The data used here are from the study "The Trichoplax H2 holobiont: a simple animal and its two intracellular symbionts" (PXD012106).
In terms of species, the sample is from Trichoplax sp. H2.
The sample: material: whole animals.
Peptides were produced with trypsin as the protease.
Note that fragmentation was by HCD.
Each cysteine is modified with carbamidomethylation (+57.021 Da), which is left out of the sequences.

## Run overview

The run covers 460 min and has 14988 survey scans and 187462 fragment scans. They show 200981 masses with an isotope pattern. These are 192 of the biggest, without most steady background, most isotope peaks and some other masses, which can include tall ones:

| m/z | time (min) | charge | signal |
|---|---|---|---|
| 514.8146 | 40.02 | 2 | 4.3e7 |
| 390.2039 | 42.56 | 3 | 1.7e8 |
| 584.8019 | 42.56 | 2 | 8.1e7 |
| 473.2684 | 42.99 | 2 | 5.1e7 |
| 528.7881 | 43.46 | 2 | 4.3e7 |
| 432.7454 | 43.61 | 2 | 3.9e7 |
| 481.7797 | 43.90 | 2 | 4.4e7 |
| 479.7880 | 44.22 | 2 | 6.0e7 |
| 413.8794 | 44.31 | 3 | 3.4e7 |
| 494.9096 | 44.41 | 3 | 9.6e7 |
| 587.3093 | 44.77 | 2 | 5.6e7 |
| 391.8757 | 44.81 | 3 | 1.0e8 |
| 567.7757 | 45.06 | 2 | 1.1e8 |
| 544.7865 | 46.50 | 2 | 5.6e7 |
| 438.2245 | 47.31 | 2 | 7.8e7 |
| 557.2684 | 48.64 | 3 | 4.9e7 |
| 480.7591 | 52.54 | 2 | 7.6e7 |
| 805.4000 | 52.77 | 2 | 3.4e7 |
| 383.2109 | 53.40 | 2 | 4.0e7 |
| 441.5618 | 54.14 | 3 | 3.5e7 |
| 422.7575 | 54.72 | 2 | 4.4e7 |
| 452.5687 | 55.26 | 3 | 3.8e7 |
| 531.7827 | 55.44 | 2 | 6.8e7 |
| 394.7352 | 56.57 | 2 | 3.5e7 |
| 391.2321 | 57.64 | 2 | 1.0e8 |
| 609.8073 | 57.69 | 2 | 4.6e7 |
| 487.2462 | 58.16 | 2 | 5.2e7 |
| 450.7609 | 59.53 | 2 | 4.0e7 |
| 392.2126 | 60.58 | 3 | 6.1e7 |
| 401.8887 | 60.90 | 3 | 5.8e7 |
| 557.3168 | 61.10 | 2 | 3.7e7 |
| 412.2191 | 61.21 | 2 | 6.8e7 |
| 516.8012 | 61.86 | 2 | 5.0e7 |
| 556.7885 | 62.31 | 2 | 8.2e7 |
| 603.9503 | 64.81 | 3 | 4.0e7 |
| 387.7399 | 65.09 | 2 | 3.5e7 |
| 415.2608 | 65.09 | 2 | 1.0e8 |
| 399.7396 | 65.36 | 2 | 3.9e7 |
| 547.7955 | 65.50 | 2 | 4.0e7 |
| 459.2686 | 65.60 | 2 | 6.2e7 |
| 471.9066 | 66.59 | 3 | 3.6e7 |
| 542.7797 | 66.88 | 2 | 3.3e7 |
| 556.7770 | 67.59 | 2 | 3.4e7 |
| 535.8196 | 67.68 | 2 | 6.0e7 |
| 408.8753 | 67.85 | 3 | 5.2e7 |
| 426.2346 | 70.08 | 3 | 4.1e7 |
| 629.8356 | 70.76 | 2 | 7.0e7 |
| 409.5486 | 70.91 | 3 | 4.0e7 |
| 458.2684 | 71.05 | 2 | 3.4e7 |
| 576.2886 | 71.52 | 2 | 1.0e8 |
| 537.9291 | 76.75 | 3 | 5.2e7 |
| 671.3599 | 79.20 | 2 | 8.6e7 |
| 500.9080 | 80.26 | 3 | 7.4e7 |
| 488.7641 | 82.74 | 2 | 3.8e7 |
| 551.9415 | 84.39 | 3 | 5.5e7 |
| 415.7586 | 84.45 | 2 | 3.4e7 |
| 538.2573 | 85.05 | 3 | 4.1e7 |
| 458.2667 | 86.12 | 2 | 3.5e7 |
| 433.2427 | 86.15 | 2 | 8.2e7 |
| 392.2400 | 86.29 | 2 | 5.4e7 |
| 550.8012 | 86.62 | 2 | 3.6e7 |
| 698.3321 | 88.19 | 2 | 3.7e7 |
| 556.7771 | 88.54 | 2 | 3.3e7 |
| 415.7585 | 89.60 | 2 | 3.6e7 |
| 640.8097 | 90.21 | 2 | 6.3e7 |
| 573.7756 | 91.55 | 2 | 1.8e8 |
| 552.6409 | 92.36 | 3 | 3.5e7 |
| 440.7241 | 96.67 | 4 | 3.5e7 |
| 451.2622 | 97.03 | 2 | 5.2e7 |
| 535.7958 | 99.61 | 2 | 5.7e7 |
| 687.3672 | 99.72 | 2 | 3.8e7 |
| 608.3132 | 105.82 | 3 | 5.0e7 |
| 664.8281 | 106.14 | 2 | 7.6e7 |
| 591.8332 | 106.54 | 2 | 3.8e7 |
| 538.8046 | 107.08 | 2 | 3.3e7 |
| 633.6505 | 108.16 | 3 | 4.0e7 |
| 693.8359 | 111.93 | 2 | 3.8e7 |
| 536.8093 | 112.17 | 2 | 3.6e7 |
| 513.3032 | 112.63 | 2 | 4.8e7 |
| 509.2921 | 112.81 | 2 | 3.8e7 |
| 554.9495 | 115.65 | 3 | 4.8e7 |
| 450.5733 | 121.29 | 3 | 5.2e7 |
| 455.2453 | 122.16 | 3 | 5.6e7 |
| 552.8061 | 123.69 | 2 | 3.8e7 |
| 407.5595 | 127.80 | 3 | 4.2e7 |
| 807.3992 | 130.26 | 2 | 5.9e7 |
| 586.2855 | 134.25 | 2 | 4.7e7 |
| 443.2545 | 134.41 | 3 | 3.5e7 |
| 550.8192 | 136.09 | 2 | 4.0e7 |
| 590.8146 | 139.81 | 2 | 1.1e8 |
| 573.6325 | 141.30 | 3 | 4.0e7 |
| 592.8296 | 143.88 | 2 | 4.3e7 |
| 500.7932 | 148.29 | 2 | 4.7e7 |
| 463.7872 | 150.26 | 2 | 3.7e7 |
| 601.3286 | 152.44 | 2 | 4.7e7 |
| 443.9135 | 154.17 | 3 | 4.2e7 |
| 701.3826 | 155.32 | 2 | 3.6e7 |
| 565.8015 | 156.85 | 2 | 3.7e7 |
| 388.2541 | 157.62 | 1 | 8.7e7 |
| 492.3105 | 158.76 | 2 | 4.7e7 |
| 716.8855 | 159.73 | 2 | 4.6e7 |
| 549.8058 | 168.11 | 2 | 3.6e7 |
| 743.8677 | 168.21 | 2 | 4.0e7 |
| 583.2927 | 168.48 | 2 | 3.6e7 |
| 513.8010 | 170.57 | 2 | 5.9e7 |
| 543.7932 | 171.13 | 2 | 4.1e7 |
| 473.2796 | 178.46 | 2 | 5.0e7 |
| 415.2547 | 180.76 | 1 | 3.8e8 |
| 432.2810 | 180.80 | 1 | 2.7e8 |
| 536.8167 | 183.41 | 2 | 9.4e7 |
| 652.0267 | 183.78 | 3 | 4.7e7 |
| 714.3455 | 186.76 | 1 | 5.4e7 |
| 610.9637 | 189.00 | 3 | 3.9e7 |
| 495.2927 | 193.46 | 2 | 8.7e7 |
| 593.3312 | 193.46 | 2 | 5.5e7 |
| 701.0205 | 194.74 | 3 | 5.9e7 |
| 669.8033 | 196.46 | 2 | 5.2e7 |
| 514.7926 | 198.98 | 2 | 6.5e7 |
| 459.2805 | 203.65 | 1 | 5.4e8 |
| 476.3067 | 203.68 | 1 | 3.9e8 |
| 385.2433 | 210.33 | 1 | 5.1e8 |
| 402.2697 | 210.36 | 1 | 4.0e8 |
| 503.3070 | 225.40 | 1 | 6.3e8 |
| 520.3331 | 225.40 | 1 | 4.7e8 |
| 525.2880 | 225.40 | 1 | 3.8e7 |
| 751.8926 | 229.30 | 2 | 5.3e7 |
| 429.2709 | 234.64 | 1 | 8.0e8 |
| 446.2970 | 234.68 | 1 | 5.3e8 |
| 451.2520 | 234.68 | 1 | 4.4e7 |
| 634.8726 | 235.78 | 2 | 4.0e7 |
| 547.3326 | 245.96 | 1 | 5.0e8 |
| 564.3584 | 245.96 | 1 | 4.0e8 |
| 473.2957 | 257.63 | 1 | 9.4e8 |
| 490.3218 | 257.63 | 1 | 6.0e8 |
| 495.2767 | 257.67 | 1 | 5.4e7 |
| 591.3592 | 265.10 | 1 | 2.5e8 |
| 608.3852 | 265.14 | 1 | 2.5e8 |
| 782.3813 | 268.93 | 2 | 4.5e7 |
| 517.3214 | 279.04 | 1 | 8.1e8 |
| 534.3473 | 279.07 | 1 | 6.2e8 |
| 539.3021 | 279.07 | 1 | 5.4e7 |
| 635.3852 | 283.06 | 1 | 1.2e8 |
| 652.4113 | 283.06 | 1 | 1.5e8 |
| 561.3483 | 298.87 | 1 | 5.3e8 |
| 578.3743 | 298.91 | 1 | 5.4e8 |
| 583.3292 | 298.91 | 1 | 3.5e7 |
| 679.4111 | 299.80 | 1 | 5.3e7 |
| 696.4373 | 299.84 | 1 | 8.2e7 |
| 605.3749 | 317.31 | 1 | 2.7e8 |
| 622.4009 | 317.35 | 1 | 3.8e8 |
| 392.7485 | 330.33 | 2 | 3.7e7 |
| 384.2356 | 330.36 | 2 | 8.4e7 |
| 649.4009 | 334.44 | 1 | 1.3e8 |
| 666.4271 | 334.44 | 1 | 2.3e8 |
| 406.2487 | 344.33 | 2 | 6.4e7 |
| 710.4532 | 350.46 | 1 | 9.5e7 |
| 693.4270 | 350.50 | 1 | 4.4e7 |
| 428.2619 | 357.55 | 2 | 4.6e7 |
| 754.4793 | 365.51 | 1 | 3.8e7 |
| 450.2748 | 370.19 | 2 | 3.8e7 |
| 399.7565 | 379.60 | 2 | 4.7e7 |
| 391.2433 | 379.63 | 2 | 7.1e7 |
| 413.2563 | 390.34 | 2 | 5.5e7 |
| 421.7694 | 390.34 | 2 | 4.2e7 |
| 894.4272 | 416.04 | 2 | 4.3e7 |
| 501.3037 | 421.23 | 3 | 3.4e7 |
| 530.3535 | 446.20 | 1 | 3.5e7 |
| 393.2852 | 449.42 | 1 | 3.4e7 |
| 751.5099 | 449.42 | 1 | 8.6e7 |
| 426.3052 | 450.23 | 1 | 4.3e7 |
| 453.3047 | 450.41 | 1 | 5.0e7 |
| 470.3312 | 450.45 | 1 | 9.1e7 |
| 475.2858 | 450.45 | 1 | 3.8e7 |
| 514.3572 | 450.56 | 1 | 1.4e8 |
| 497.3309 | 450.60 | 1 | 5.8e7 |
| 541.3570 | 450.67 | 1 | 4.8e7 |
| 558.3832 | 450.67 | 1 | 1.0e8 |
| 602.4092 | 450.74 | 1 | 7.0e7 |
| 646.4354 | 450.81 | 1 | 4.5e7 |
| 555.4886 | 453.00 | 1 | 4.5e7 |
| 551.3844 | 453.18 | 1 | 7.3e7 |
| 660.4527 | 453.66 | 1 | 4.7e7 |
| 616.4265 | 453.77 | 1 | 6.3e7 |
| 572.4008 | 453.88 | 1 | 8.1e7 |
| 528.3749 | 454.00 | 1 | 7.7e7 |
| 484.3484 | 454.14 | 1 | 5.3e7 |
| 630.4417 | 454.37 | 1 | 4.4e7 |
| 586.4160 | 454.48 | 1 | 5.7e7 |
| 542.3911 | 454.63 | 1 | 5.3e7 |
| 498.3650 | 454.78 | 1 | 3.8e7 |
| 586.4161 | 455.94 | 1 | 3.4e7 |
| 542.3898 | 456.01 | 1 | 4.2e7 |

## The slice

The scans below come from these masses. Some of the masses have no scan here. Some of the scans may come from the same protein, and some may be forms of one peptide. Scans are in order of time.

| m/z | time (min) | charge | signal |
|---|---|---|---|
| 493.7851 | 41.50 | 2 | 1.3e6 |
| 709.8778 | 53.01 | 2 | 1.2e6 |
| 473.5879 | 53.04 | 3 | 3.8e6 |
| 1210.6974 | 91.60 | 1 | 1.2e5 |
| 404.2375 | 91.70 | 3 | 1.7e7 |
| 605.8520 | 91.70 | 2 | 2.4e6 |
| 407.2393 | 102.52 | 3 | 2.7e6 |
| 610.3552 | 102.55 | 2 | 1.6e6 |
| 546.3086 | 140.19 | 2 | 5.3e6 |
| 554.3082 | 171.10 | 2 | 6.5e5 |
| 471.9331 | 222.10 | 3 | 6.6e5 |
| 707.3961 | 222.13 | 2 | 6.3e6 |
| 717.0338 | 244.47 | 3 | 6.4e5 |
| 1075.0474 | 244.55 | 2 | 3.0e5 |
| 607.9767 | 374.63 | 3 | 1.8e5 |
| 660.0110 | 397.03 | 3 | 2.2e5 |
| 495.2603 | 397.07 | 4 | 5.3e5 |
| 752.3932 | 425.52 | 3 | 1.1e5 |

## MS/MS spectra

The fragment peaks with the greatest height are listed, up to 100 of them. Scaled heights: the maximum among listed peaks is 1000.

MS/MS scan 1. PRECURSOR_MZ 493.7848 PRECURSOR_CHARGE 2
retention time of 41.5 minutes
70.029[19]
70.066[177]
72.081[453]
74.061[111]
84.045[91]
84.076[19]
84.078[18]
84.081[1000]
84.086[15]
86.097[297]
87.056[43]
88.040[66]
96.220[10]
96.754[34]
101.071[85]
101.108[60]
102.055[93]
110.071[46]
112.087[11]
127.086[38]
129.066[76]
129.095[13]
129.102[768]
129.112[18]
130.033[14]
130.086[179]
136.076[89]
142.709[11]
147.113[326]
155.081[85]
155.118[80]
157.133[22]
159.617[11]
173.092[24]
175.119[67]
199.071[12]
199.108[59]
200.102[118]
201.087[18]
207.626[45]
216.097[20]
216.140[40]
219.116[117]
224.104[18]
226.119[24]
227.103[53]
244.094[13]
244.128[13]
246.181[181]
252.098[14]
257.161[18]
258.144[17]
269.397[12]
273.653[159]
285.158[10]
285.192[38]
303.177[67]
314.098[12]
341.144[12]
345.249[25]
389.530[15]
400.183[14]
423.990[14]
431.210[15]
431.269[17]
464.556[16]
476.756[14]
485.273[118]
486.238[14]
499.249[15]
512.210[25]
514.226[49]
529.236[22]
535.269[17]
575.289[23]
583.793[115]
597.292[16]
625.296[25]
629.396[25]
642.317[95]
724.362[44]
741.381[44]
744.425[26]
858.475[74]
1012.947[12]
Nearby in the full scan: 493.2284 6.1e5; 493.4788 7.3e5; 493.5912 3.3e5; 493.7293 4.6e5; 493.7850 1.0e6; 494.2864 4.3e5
Rank 1: KNDGNIVVK, 99%
Matched peaks: 72.081 (imm V), 84.081 (imm K-NH3), 86.097 (imm L/I), 87.056 (imm N), 88.040 (imm D), 101.108 (a_1), 129.102 (y_1-H2O), 130.086 (y_1-NH3), 147.113 (y_1), 226.119 (b_2-NH3), 246.181 (y_2), 285.158 (int. GNI), 341.144 (b_3-NH3), 345.249 (y_3), 400.183 (int. DGNI), 485.273 (p-NH3++), 512.210 (b_5-NH3), 529.236 (b_5), 625.296 (b_6-NH3), 629.396 (y_6), 642.317 (b_6), 724.362 (b_7-NH3), 741.381 (b_7), 744.425 (y_7)

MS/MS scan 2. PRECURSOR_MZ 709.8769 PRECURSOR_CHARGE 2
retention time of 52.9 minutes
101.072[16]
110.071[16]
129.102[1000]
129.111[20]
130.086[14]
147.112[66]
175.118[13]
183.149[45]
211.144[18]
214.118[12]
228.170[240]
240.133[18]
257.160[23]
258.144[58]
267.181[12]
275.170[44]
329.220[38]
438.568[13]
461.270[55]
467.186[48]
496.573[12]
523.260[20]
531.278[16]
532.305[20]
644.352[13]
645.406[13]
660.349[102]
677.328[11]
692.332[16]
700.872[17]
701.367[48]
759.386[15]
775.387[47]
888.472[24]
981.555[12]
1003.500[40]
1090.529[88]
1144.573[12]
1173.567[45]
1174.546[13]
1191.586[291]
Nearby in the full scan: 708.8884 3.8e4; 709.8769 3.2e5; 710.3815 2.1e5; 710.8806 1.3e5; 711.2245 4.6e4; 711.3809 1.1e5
Rank 1: VKTSDIDQASVQK, 99%
Matched peaks: 101.072 (imm Q), 129.102 (y_1-H2O), 130.086 (y_1-NH3), 147.112 (y_1), 211.144 (b_2-NH3), 228.170 (b_2), 257.160 (y_2-H2O), 258.144 (y_2-NH3), 275.170 (y_2), 329.220 (b_3), 461.270 (y_4), 523.260 (b_10++), 531.278 (b_5), 532.305 (y_5), 644.352 (b_6), 660.349 (y_12++), 700.872 (p-H2O++), 701.367 (p-NH3++), 759.386 (b_7), 775.387 (y_7), 888.472 (y_8), 1003.500 (y_9), 1090.529 (y_10), 1144.573 (b_11), 1173.567 (y_11-H2O), 1174.546 (y_11-NH3), 1191.586 (y_11)

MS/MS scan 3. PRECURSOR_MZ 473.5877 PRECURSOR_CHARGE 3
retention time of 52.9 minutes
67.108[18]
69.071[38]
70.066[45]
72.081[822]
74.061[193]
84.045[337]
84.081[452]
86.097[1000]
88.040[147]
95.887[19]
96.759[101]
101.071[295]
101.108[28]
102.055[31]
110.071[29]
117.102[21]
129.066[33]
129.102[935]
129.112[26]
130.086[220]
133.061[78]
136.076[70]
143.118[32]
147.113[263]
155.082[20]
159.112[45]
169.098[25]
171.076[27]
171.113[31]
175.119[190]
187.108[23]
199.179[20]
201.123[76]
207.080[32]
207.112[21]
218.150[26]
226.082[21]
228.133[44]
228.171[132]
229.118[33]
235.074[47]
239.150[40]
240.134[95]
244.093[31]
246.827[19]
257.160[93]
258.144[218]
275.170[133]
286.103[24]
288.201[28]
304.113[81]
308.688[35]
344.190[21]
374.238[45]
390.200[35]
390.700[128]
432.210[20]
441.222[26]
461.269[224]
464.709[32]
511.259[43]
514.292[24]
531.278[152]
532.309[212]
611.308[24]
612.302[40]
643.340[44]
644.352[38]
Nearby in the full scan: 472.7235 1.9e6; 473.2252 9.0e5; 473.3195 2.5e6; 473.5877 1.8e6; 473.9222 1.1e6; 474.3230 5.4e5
Same neutral mass as scan 2, in a different charge state and at about the same time. Shared peaks include that scan's b_2, b_5, b_6, y_1, y_2, y_4 and y_5.
Rank 1: VKTSDIDQASVQK, 99%
Matched peaks: 72.081 (imm V), 74.061 (y_1++), 84.045 (imm Q-NH3), 84.081 (imm K-NH3), 86.097 (imm L/I), 88.040 (imm D), 101.071 (imm Q), 101.108 (imm K), 129.102 (y_1-H2O), 130.086 (y_1-NH3), 147.113 (y_1), 159.112 (int. SV-CO), 169.098 (int. SV-H2O), 187.108 (int. SV), 201.123 (int. DI-CO), 228.133 (int. VQ), 228.171 (b_2), 229.118 (int. DI), 244.093 (int. DQ), 257.160 (y_2-H2O), 258.144 (y_2-NH3), 275.170 (y_2), 286.103 (int. TSD-H2O), 304.113 (int. TSD), 374.238 (y_3), 432.210 (int. KTSD), 461.269 (y_4), 514.292 (y_5-H2O), 531.278 (b_5), 532.309 (y_5), 643.340 (y_6-NH3), 644.352 (b_6)

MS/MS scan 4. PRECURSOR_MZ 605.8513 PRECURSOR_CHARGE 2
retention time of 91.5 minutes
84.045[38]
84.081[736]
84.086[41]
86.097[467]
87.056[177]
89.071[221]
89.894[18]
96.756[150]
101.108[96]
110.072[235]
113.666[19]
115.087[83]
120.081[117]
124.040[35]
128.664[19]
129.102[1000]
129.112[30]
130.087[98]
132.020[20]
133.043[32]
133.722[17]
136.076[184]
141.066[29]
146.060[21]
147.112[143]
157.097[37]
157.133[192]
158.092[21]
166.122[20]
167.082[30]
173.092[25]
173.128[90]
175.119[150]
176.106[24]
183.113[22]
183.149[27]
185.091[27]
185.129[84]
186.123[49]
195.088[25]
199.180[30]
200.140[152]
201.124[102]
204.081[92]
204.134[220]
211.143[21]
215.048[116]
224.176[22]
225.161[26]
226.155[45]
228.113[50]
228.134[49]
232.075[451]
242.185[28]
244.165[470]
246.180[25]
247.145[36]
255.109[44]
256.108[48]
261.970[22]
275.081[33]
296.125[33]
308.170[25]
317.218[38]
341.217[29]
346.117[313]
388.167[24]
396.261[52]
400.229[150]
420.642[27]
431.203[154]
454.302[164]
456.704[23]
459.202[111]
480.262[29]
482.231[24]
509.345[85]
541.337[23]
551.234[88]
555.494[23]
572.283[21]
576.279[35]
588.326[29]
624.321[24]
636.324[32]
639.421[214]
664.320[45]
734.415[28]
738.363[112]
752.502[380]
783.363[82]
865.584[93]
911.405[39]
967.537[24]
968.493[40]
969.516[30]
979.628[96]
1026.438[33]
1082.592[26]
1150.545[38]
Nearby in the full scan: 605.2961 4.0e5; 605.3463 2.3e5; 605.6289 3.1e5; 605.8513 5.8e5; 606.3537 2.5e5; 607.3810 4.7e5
Rank 1: ACNILGKPLPK, 99%
Matched peaks: 84.081 (imm K-NH3), 86.097 (imm L/I), 87.056 (imm N), 101.108 (imm K), 129.102 (y_1-H2O), 130.087 (y_1-NH3), 133.043 (imm C(cam)), 147.112 (y_1), 204.081 (a_2), 226.155 (y_2-H2O), 232.075 (b_2), 244.165 (y_2), 341.217 (int. NIL), 346.117 (b_3), 388.167 (int. CNI), 396.261 (int. LGKP), 431.203 (a_4), 454.302 (y_4), 459.202 (b_4), 572.283 (b_5), 639.421 (y_6), 752.502 (y_7), 865.584 (y_8), 967.537 (b_9), 979.628 (y_9)

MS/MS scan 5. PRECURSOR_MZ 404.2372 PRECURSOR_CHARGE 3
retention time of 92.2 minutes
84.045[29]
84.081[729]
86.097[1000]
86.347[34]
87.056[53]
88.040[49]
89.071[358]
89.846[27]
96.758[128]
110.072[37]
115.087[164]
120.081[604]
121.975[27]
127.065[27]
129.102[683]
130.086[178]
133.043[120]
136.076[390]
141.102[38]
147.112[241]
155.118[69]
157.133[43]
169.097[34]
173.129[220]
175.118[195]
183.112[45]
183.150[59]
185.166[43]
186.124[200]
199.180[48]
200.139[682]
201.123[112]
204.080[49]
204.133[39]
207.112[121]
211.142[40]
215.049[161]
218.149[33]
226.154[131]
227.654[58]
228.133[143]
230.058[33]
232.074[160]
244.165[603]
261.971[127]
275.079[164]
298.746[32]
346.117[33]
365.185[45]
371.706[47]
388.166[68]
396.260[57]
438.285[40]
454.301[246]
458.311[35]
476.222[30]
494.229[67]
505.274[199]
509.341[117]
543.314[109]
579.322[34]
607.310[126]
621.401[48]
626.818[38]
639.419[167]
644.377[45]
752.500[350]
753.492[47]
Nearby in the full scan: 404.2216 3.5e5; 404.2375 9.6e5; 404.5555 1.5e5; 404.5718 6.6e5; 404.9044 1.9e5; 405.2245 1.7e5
The same neutral mass as scan 4, in a different charge state. Recurring here: that scan's b_2, b_3, y_1, y_2, y_4, y_6 and y_7.
Rank 1: ACNILGKPLPK, 99%
Matched peaks: 84.081 (imm K-NH3), 86.097 (imm L/I), 87.056 (imm N), 129.102 (y_1-H2O), 130.086 (y_1-NH3), 133.043 (imm C(cam)), 147.112 (y_1), 204.080 (a_2), 226.154 (y_2-H2O), 227.654 (y_4++), 232.074 (b_2), 244.165 (y_2), 346.117 (b_3), 388.166 (int. CNI), 396.260 (int. LGKP), 454.301 (y_4), 639.419 (y_6), 752.500 (y_7)

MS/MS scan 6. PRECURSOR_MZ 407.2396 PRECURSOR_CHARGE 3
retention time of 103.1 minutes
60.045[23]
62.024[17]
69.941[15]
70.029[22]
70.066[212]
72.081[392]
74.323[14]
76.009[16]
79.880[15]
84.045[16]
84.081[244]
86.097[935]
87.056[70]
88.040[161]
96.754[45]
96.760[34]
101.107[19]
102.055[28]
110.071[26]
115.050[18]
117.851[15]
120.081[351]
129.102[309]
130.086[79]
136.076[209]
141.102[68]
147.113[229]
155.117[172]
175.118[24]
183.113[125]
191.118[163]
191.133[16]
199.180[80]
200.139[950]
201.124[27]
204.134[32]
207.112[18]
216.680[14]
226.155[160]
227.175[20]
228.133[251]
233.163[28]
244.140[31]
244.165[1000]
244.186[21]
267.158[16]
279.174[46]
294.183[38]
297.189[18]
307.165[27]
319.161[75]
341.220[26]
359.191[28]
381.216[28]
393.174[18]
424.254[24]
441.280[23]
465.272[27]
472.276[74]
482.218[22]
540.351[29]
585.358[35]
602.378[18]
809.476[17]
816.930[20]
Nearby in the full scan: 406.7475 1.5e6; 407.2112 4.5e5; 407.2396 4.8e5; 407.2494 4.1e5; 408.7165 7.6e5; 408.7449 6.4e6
Rank 1: KVVNVAVESFK, 95%
Matched peaks: 60.045 (imm S), 72.081 (imm V), 84.045 (imm E-H2O), 84.081 (imm K-NH3), 87.056 (imm N), 101.107 (a_1), 102.055 (imm E), 120.081 (imm F), 129.102 (y_1-H2O), 130.086 (y_1-NH3), 147.113 (y_1), 155.117 (b_3-H2O++), 294.183 (y_2), 297.189 (b_6-H2O++), 381.216 (y_3), 424.254 (b_4-NH3), 441.280 (b_4), 540.351 (b_5)
Likely interfering peptide: NIIIDPK, 2+, precursor 406.75. Ions: 228.133 (b_2), 244.165 (y_2), 341.220 (b_3), 359.191 (y_3), 472.276 (y_4), 585.358 (y_5)

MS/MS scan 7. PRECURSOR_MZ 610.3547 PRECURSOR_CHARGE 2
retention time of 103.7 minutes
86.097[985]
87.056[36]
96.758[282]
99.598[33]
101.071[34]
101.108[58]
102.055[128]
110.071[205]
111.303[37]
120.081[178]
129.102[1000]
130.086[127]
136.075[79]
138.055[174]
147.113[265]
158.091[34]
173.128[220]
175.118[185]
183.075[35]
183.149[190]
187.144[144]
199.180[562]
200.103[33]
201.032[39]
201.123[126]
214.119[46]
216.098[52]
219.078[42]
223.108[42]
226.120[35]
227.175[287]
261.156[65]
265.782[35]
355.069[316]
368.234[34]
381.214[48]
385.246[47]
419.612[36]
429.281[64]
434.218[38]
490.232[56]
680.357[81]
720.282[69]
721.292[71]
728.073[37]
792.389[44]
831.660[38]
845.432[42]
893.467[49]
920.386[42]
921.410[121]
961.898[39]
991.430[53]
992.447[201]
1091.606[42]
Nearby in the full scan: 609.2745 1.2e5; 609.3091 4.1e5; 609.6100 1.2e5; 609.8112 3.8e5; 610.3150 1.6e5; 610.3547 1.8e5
Rank 1: KVVNVAVESFK, 90%
Matched peaks: 87.056 (imm N), 101.108 (a_1), 102.055 (imm E), 120.081 (imm F), 129.102 (y_1-H2O), 130.086 (y_1-NH3), 147.113 (y_1), 381.214 (y_3), 680.357 (y_6), 893.467 (y_8), 1091.606 (y_10)

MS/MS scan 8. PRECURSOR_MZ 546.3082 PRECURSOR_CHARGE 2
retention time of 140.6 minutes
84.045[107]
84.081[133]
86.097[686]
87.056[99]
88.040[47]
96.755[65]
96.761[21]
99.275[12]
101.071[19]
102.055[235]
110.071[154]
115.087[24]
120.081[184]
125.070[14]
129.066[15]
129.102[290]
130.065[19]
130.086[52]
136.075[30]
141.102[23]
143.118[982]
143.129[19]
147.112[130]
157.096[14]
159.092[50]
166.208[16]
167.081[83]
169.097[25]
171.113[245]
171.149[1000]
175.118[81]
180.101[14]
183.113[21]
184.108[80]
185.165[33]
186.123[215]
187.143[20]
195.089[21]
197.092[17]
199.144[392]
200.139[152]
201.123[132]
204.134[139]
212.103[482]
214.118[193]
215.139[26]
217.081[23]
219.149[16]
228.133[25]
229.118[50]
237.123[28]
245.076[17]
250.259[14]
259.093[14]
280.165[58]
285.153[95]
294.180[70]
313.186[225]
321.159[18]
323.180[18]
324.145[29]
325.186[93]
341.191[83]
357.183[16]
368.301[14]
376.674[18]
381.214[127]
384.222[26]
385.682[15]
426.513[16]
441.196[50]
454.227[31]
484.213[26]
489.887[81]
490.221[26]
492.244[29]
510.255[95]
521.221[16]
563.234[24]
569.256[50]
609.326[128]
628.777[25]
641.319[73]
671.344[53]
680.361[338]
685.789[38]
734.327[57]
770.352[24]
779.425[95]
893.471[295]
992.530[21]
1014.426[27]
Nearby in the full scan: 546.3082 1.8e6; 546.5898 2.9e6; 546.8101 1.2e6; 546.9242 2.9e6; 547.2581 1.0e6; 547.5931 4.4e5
Relative to scan 7, this peptide measures about 128.09 Da lighter. Shared peaks include that scan's y_1, y_3, y_6 and y_8.
Rank 1: VVNVAVESFK, 99%
Matched peaks: 84.045 (imm E-H2O), 84.081 (imm K-NH3), 87.056 (imm N), 102.055 (imm E), 120.081 (imm F), 129.102 (y_1-H2O), 130.086 (y_1-NH3), 147.112 (y_1), 171.149 (a_2), 199.144 (b_2), 285.153 (int. NVA), 294.180 (y_2), 313.186 (b_3), 381.214 (y_3), 384.222 (int. VNVA), 492.244 (y_4-H2O), 510.255 (y_4), 609.326 (y_5), 680.361 (y_6), 779.425 (y_7), 893.471 (y_8), 992.530 (y_9)
Likely interfering peptide: GIPNIEDEENWHGK, 3+, precursor 546.59. Ions: 171.113 (b_2), 204.134 (y_2), 341.191 (y_3), 641.319 (y_5), 770.352 (y_6), 1014.426 (y_8)

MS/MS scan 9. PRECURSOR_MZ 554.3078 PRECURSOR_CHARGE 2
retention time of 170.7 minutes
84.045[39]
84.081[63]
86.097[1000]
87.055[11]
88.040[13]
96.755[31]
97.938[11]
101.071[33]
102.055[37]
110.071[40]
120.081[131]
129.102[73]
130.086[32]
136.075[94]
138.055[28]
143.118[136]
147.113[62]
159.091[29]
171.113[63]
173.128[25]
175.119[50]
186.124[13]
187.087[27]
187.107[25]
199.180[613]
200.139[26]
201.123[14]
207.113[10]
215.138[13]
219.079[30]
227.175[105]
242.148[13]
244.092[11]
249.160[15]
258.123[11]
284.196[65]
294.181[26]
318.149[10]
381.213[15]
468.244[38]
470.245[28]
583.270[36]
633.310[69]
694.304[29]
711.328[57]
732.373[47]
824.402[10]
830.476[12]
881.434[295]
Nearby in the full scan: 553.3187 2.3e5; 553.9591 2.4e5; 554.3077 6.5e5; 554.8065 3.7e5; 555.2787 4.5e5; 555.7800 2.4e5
Rank 1: LIGLQDSSFK, 99%
Matched peaks: 84.045 (imm Q-NH3), 84.081 (imm K-NH3), 86.097 (imm L/I), 88.040 (imm D), 101.071 (imm Q), 120.081 (imm F), 129.102 (y_1-H2O), 130.086 (y_1-NH3), 143.118 (int. IG-CO), 147.113 (y_1), 171.113 (int. IG), 199.180 (a_2), 227.175 (b_2), 242.148 (int. LQ), 244.092 (int. QD), 284.196 (b_3), 294.181 (y_2), 381.213 (y_3), 468.244 (y_4), 583.270 (y_5), 694.304 (y_6-NH3), 711.328 (y_6), 881.434 (y_8)

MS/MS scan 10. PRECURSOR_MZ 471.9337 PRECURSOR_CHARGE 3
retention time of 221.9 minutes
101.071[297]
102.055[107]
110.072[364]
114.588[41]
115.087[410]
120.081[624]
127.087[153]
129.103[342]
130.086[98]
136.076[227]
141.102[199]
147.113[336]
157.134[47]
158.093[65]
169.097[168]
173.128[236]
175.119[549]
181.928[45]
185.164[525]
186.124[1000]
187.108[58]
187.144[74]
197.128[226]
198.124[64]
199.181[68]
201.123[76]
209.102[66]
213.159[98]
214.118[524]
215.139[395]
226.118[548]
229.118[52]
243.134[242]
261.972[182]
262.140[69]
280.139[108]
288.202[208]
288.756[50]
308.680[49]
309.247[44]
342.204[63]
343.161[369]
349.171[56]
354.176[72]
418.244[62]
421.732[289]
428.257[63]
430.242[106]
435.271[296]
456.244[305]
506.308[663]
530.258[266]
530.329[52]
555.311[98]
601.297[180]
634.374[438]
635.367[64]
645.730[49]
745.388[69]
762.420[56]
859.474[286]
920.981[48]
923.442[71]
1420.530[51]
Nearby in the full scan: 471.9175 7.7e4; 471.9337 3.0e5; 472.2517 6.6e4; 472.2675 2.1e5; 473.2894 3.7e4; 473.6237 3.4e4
Rank 1: NVEIVPQQAFLR, 99%
Matched peaks: 101.071 (imm Q), 102.055 (imm E), 120.081 (imm F), 158.093 (y_1-NH3), 175.119 (y_1), 185.164 (int. IV-CO), 186.124 (a_2), 197.128 (int. VP), 198.124 (int. PQ-CO), 201.123 (int. VE-CO), 213.159 (int. IV), 214.118 (b_2), 215.139 (int. EI-CO), 226.118 (int. PQ), 229.118 (int. VE), 243.134 (int. EI), 288.202 (y_2), 342.204 (int. VEI), 343.161 (b_3), 354.176 (int. PQQ), 418.244 (y_3-NH3), 421.732 (y_7-NH3++), 430.242 (y_7++), 435.271 (y_3), 456.244 (b_4), 506.308 (y_4), 555.311 (b_5), 762.420 (y_6), 859.474 (y_7)

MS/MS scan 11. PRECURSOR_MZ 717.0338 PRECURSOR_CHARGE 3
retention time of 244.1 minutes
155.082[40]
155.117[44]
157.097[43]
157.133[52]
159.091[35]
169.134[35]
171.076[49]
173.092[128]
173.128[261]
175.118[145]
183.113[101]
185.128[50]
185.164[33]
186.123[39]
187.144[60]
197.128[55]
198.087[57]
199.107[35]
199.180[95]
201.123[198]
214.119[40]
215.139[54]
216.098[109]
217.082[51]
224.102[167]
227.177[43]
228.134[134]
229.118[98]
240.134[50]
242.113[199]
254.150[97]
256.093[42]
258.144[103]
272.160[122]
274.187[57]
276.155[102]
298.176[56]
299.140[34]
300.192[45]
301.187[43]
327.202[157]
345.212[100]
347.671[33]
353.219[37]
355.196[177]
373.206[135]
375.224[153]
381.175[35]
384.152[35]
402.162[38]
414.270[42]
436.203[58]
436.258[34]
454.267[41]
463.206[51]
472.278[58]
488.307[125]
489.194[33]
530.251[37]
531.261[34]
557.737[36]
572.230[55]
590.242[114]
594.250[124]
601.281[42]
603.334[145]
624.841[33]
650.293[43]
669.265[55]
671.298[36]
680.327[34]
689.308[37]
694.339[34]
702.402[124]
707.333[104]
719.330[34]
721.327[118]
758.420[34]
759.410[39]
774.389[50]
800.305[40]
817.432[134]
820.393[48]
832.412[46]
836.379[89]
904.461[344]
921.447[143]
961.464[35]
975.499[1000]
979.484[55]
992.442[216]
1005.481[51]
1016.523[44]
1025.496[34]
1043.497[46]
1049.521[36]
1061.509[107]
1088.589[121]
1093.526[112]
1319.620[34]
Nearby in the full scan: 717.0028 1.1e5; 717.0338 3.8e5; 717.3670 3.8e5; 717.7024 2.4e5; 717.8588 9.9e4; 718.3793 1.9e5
Rank 1: ATSIVSTEGNTIASDVDLVEK, 99%
Matched peaks: 155.082 (b_2-H2O), 173.092 (b_2), 242.113 (b_3-H2O), 254.150 (int. IAS-H2O), 258.144 (y_2-H2O), 272.160 (int. IAS), 276.155 (y_2), 300.192 (int. SIV), 345.212 (a_4), 355.196 (b_4-H2O), 373.206 (b_4), 375.224 (y_3), 402.162 (int. TEGN), 454.267 (b_5-H2O), 472.278 (b_5), 488.307 (y_4), 603.334 (y_5), 702.402 (y_6), 817.432 (y_7), 904.461 (y_8), 975.499 (y_9), 1043.497 (b_11-H2O), 1061.509 (b_11), 1088.589 (y_10)

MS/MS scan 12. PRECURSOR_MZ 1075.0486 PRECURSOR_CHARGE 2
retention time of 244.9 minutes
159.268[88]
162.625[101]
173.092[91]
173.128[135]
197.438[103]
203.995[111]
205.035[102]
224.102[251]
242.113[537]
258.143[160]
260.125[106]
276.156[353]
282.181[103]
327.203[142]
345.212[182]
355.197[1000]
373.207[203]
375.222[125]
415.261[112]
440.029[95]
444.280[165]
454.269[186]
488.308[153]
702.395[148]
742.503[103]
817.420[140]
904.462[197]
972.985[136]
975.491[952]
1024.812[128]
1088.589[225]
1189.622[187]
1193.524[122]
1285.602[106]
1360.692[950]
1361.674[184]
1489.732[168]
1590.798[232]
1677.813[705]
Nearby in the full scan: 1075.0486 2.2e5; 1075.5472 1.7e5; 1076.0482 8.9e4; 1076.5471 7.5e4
The same neutral mass as scan 11, in a different charge state. Shared peaks include scan 11's y_2, y_3, y_4, y_6, y_7, y_8, y_9 and y_10.
Rank 1: ATSIVSTEGNTIASDVDLVEK, 99%
Matched peaks: 173.092 (b_2), 242.113 (b_3-H2O), 258.143 (y_2-H2O), 260.125 (b_3), 276.156 (y_2), 345.212 (a_4), 355.197 (b_4-H2O), 373.207 (b_4), 375.222 (y_3), 454.269 (b_5-H2O), 488.308 (y_4), 702.395 (y_6), 817.420 (y_7), 904.462 (y_8), 975.491 (y_9), 1088.589 (y_10), 1189.622 (y_11), 1360.692 (y_13), 1489.732 (y_14), 1590.798 (y_15), 1677.813 (y_16)

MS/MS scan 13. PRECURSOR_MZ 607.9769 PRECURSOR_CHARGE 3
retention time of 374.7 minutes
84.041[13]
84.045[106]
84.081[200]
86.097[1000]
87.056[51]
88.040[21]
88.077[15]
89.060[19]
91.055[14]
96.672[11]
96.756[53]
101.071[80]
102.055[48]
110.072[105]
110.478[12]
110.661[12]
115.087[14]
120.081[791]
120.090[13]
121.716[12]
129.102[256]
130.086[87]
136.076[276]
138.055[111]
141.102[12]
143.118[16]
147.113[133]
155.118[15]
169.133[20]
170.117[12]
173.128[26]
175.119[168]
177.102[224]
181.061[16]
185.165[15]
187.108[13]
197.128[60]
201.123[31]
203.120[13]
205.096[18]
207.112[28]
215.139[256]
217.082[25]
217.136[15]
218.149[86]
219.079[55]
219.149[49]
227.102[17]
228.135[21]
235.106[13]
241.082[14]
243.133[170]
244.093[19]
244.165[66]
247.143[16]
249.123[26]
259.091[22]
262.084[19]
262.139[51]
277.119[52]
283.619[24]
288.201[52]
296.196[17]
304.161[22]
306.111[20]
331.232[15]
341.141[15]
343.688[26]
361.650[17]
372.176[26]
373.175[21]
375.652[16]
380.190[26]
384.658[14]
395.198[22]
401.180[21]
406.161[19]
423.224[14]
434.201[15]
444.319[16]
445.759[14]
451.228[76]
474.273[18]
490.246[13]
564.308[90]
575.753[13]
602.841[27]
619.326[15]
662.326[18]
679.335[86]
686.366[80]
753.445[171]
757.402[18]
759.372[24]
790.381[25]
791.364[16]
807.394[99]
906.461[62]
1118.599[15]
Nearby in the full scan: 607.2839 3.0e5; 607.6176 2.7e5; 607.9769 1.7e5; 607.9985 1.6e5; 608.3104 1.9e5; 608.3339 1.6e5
Rank 1: GFYTVHFNVAPVVEDK, 55%
Matched peaks: 84.045 (imm E-H2O), 84.081 (imm K-NH3), 87.056 (imm N), 88.040 (imm D), 102.055 (imm E), 110.072 (imm H), 120.081 (imm F), 129.102 (y_1-H2O), 130.086 (y_1-NH3), 136.076 (imm Y), 147.113 (y_1), 177.102 (a_2), 205.096 (b_2), 262.139 (y_2), 296.196 (int. PVV), 343.688 (y_6++), 373.175 (y_3-H2O), 490.246 (y_4), 686.366 (y_6), 757.402 (y_7)
Likely interfering peptide: AM[Oxidation]SIM[Oxidation]NSFVQDIFER, 3+, precursor 607.28. Ions: 175.119 (y_1), 219.079 (b_2), 304.161 (y_2), 306.111 (b_3), 451.228 (y_3), 564.308 (y_4), 679.335 (y_5), 807.394 (y_6), 906.461 (y_7)

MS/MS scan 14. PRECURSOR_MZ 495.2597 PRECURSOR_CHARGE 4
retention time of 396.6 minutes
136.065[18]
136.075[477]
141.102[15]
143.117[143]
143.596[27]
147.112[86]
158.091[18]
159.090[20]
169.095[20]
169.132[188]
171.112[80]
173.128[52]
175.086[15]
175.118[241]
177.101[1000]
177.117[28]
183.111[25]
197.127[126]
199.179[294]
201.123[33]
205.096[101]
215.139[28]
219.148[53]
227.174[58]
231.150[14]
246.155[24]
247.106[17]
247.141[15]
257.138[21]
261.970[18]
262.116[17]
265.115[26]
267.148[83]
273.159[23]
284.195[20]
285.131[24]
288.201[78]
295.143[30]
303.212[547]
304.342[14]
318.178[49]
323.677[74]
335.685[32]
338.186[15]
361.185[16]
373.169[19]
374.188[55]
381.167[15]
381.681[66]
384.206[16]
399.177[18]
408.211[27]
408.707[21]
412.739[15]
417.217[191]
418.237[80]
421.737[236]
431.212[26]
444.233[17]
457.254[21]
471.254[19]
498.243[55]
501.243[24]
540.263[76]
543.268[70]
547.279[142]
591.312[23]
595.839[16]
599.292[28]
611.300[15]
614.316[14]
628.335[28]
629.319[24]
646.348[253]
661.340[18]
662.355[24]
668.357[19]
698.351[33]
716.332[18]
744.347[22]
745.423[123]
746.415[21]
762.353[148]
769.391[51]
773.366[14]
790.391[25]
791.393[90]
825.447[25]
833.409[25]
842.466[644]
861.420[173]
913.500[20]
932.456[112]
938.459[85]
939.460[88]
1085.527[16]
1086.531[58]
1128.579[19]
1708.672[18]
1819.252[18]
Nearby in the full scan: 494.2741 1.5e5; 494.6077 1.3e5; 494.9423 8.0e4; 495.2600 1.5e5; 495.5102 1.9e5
Rank 1: GFYTVHFNVAPVVEDKR, 99%
Matched peaks: 136.075 (imm Y), 141.102 (int. AP-CO), 143.117 (int. VA-CO), 143.596 (y_2-NH3++), 158.091 (y_1-NH3), 169.095 (int. AP), 169.132 (int. PV-CO), 171.112 (int. VA), 173.128 (int. TV-CO), 175.118 (y_1), 177.101 (a_2), 183.111 (int. TV-H2O), 197.127 (int. PV), 201.123 (int. TV), 205.096 (b_2), 247.106 (int. YT-H2O), 257.138 (int. HF-CO), 262.116 (int. FN), 265.115 (int. YT), 285.131 (int. HF), 303.212 (y_2), 323.677 (y_5++), 361.185 (int. FNV), 373.169 (int. EDK), 399.177 (int. HFN), 418.237 (y_3), 421.737 (y_7++), 444.233 (y_15++++), 457.254 (y_8++), 498.243 (int. VHFN), 501.243 (int. YTVH), 540.263 (int. PVVED), 547.279 (y_4), 628.335 (y_5-H2O), 629.319 (y_5-NH3), 646.348 (y_5), 668.357 (int. PVVEDK), 745.423 (y_6), 825.447 (y_7-NH3), 842.466 (y_7), 913.500 (y_8)

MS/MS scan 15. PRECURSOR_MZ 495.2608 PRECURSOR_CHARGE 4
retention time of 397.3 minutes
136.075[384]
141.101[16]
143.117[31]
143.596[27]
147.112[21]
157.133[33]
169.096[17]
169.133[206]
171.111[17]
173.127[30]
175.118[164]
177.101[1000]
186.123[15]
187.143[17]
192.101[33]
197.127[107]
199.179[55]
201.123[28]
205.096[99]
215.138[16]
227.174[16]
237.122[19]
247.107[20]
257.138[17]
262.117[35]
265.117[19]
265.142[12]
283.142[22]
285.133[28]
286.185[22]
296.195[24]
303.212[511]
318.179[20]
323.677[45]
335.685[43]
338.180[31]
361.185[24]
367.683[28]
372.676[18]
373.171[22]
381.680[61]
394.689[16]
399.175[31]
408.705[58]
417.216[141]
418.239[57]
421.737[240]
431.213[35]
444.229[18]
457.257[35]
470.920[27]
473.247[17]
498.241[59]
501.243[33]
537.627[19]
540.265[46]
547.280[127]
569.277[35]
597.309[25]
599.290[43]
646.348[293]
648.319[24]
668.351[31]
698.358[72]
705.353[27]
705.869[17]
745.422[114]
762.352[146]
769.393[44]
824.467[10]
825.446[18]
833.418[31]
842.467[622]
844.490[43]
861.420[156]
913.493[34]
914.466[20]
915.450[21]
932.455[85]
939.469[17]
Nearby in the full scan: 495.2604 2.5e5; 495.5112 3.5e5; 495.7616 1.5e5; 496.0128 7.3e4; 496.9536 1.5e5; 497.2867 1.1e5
Same precursor as scan 14. Shared peaks include that scan's y_4, y_5, y_5++, y_6, y_7, y_7++, y_8 and y_8++.
Rank 1: GFYTVHFNVAPVVEDKR, 99%
Matched peaks: 136.075 (imm Y), 141.101 (int. AP-CO), 143.117 (int. VA-CO), 143.596 (y_2-NH3++), 169.096 (int. AP), 169.133 (int. PV-CO), 171.111 (int. VA), 173.127 (int. TV-CO), 175.118 (y_1), 177.101 (a_2), 197.127 (int. PV), 201.123 (int. TV), 205.096 (b_2), 237.122 (int. YT-CO), 247.107 (int. YT-H2O), 257.138 (int. HF-CO), 262.117 (int. FN), 265.117 (int. YT), 265.142 (y_4-H2O++), 285.133 (int. HF), 286.185 (y_2-NH3), 296.195 (int. PVV), 303.212 (y_2), 323.677 (y_5++), 338.180 (int. TVH), 361.185 (int. FNV), 373.171 (int. EDK), 399.175 (int. HFN), 418.239 (y_3), 421.737 (y_7++), 457.257 (y_8++), 470.920 (y_12+++), 498.241 (int. VHFN), 501.243 (int. YTVH), 537.627 (y_14+++), 540.265 (int. PVVED), 547.280 (y_4), 646.348 (y_5), 705.869 (y_12++), 745.422 (y_6), 824.467 (y_7-H2O), 825.446 (y_7-NH3), 842.467 (y_7), 913.493 (y_8)

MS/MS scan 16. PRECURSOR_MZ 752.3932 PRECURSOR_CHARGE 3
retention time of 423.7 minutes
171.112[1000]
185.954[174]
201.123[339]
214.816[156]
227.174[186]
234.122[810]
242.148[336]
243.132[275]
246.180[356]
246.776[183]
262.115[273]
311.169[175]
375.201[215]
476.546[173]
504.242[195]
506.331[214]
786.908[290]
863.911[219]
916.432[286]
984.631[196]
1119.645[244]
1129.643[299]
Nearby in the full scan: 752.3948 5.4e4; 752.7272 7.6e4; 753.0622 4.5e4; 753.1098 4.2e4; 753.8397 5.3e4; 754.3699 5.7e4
Rank 1: GLASNIQADEHSNVAIEFIVK, 90%
Matched peaks: 171.112 (b_2), 242.148 (b_3), 246.180 (y_2), 311.169 (b_4-H2O), 506.331 (y_4), 1119.645 (y_10)

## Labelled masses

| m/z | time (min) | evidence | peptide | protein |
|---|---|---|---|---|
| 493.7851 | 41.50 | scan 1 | KNDGNIVVK | Dolichyl-diphosphooligosaccharide--protein glycosyltransferase subunit 2 (B3SAA0) |
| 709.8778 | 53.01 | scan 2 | VKTSDIDQASVQK | Dolichyl-diphosphooligosaccharide--protein glycosyltransferase subunit 2 (B3SAA0) |
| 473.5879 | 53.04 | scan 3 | VKTSDIDQASVQK | Dolichyl-diphosphooligosaccharide--protein glycosyltransferase subunit 2 (B3SAA0) |
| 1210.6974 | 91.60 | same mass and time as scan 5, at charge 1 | ACNILGKPLPK | Dolichyl-diphosphooligosaccharide--protein glycosyltransferase subunit 2 (B3SAA0) |
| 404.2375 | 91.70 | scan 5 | ACNILGKPLPK | Dolichyl-diphosphooligosaccharide--protein glycosyltransferase subunit 2 (B3SAA0) |
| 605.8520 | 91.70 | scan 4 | ACNILGKPLPK | Dolichyl-diphosphooligosaccharide--protein glycosyltransferase subunit 2 (B3SAA0) |
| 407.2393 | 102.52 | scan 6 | KVVNVAVESFK | Dolichyl-diphosphooligosaccharide--protein glycosyltransferase subunit 2 (B3SAA0) |
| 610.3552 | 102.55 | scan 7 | KVVNVAVESFK | Dolichyl-diphosphooligosaccharide--protein glycosyltransferase subunit 2 (B3SAA0) |
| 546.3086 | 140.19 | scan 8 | VVNVAVESFK | Dolichyl-diphosphooligosaccharide--protein glycosyltransferase subunit 2 (B3SAA0) |
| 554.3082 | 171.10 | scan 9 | LIGLQDSSFK | Dolichyl-diphosphooligosaccharide--protein glycosyltransferase subunit 2 (B3SAA0) |
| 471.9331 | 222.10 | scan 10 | NVEIVPQQAFLR | Dolichyl-diphosphooligosaccharide--protein glycosyltransferase subunit 2 (B3SAA0) |
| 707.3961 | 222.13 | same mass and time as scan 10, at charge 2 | NVEIVPQQAFLR | Dolichyl-diphosphooligosaccharide--protein glycosyltransferase subunit 2 (B3SAA0) |
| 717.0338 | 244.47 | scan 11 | ATSIVSTEGNTIASDVDLVEK | Dolichyl-diphosphooligosaccharide--protein glycosyltransferase subunit 2 (B3SAA0) |
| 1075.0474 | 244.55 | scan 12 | ATSIVSTEGNTIASDVDLVEK | Dolichyl-diphosphooligosaccharide--protein glycosyltransferase subunit 2 (B3SAA0) |
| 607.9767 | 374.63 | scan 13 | GFYTVHFNVAPVVEDK (uncertain) | Dolichyl-diphosphooligosaccharide--protein glycosyltransferase subunit 2 (B3SAA0), if the peptide is right |
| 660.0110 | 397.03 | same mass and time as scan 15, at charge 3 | GFYTVHFNVAPVVEDKR | Dolichyl-diphosphooligosaccharide--protein glycosyltransferase subunit 2 (B3SAA0) |
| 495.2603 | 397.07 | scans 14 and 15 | GFYTVHFNVAPVVEDKR | Dolichyl-diphosphooligosaccharide--protein glycosyltransferase subunit 2 (B3SAA0) |
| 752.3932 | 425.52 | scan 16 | GLASNIQADEHSNVAIEFIVK | Dolichyl-diphosphooligosaccharide--protein glycosyltransferase subunit 2 (B3SAA0) |

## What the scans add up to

- Scans 1, 2, 3, 4, 5, 6, 7, 8, 9, 10, 11, 12, 14, 15 and 16: 10 peptides of Dolichyl-diphosphooligosaccharide--protein glycosyltransferase subunit 2 (TRIADDRAFT_64329, B3SAA0, Trichoplax adhaerens). These scans cover residues 280-299, 304-324, 341-367, 370-393, 402-422 and 427-438 of its 634 residues. Scan 13 may belong here too.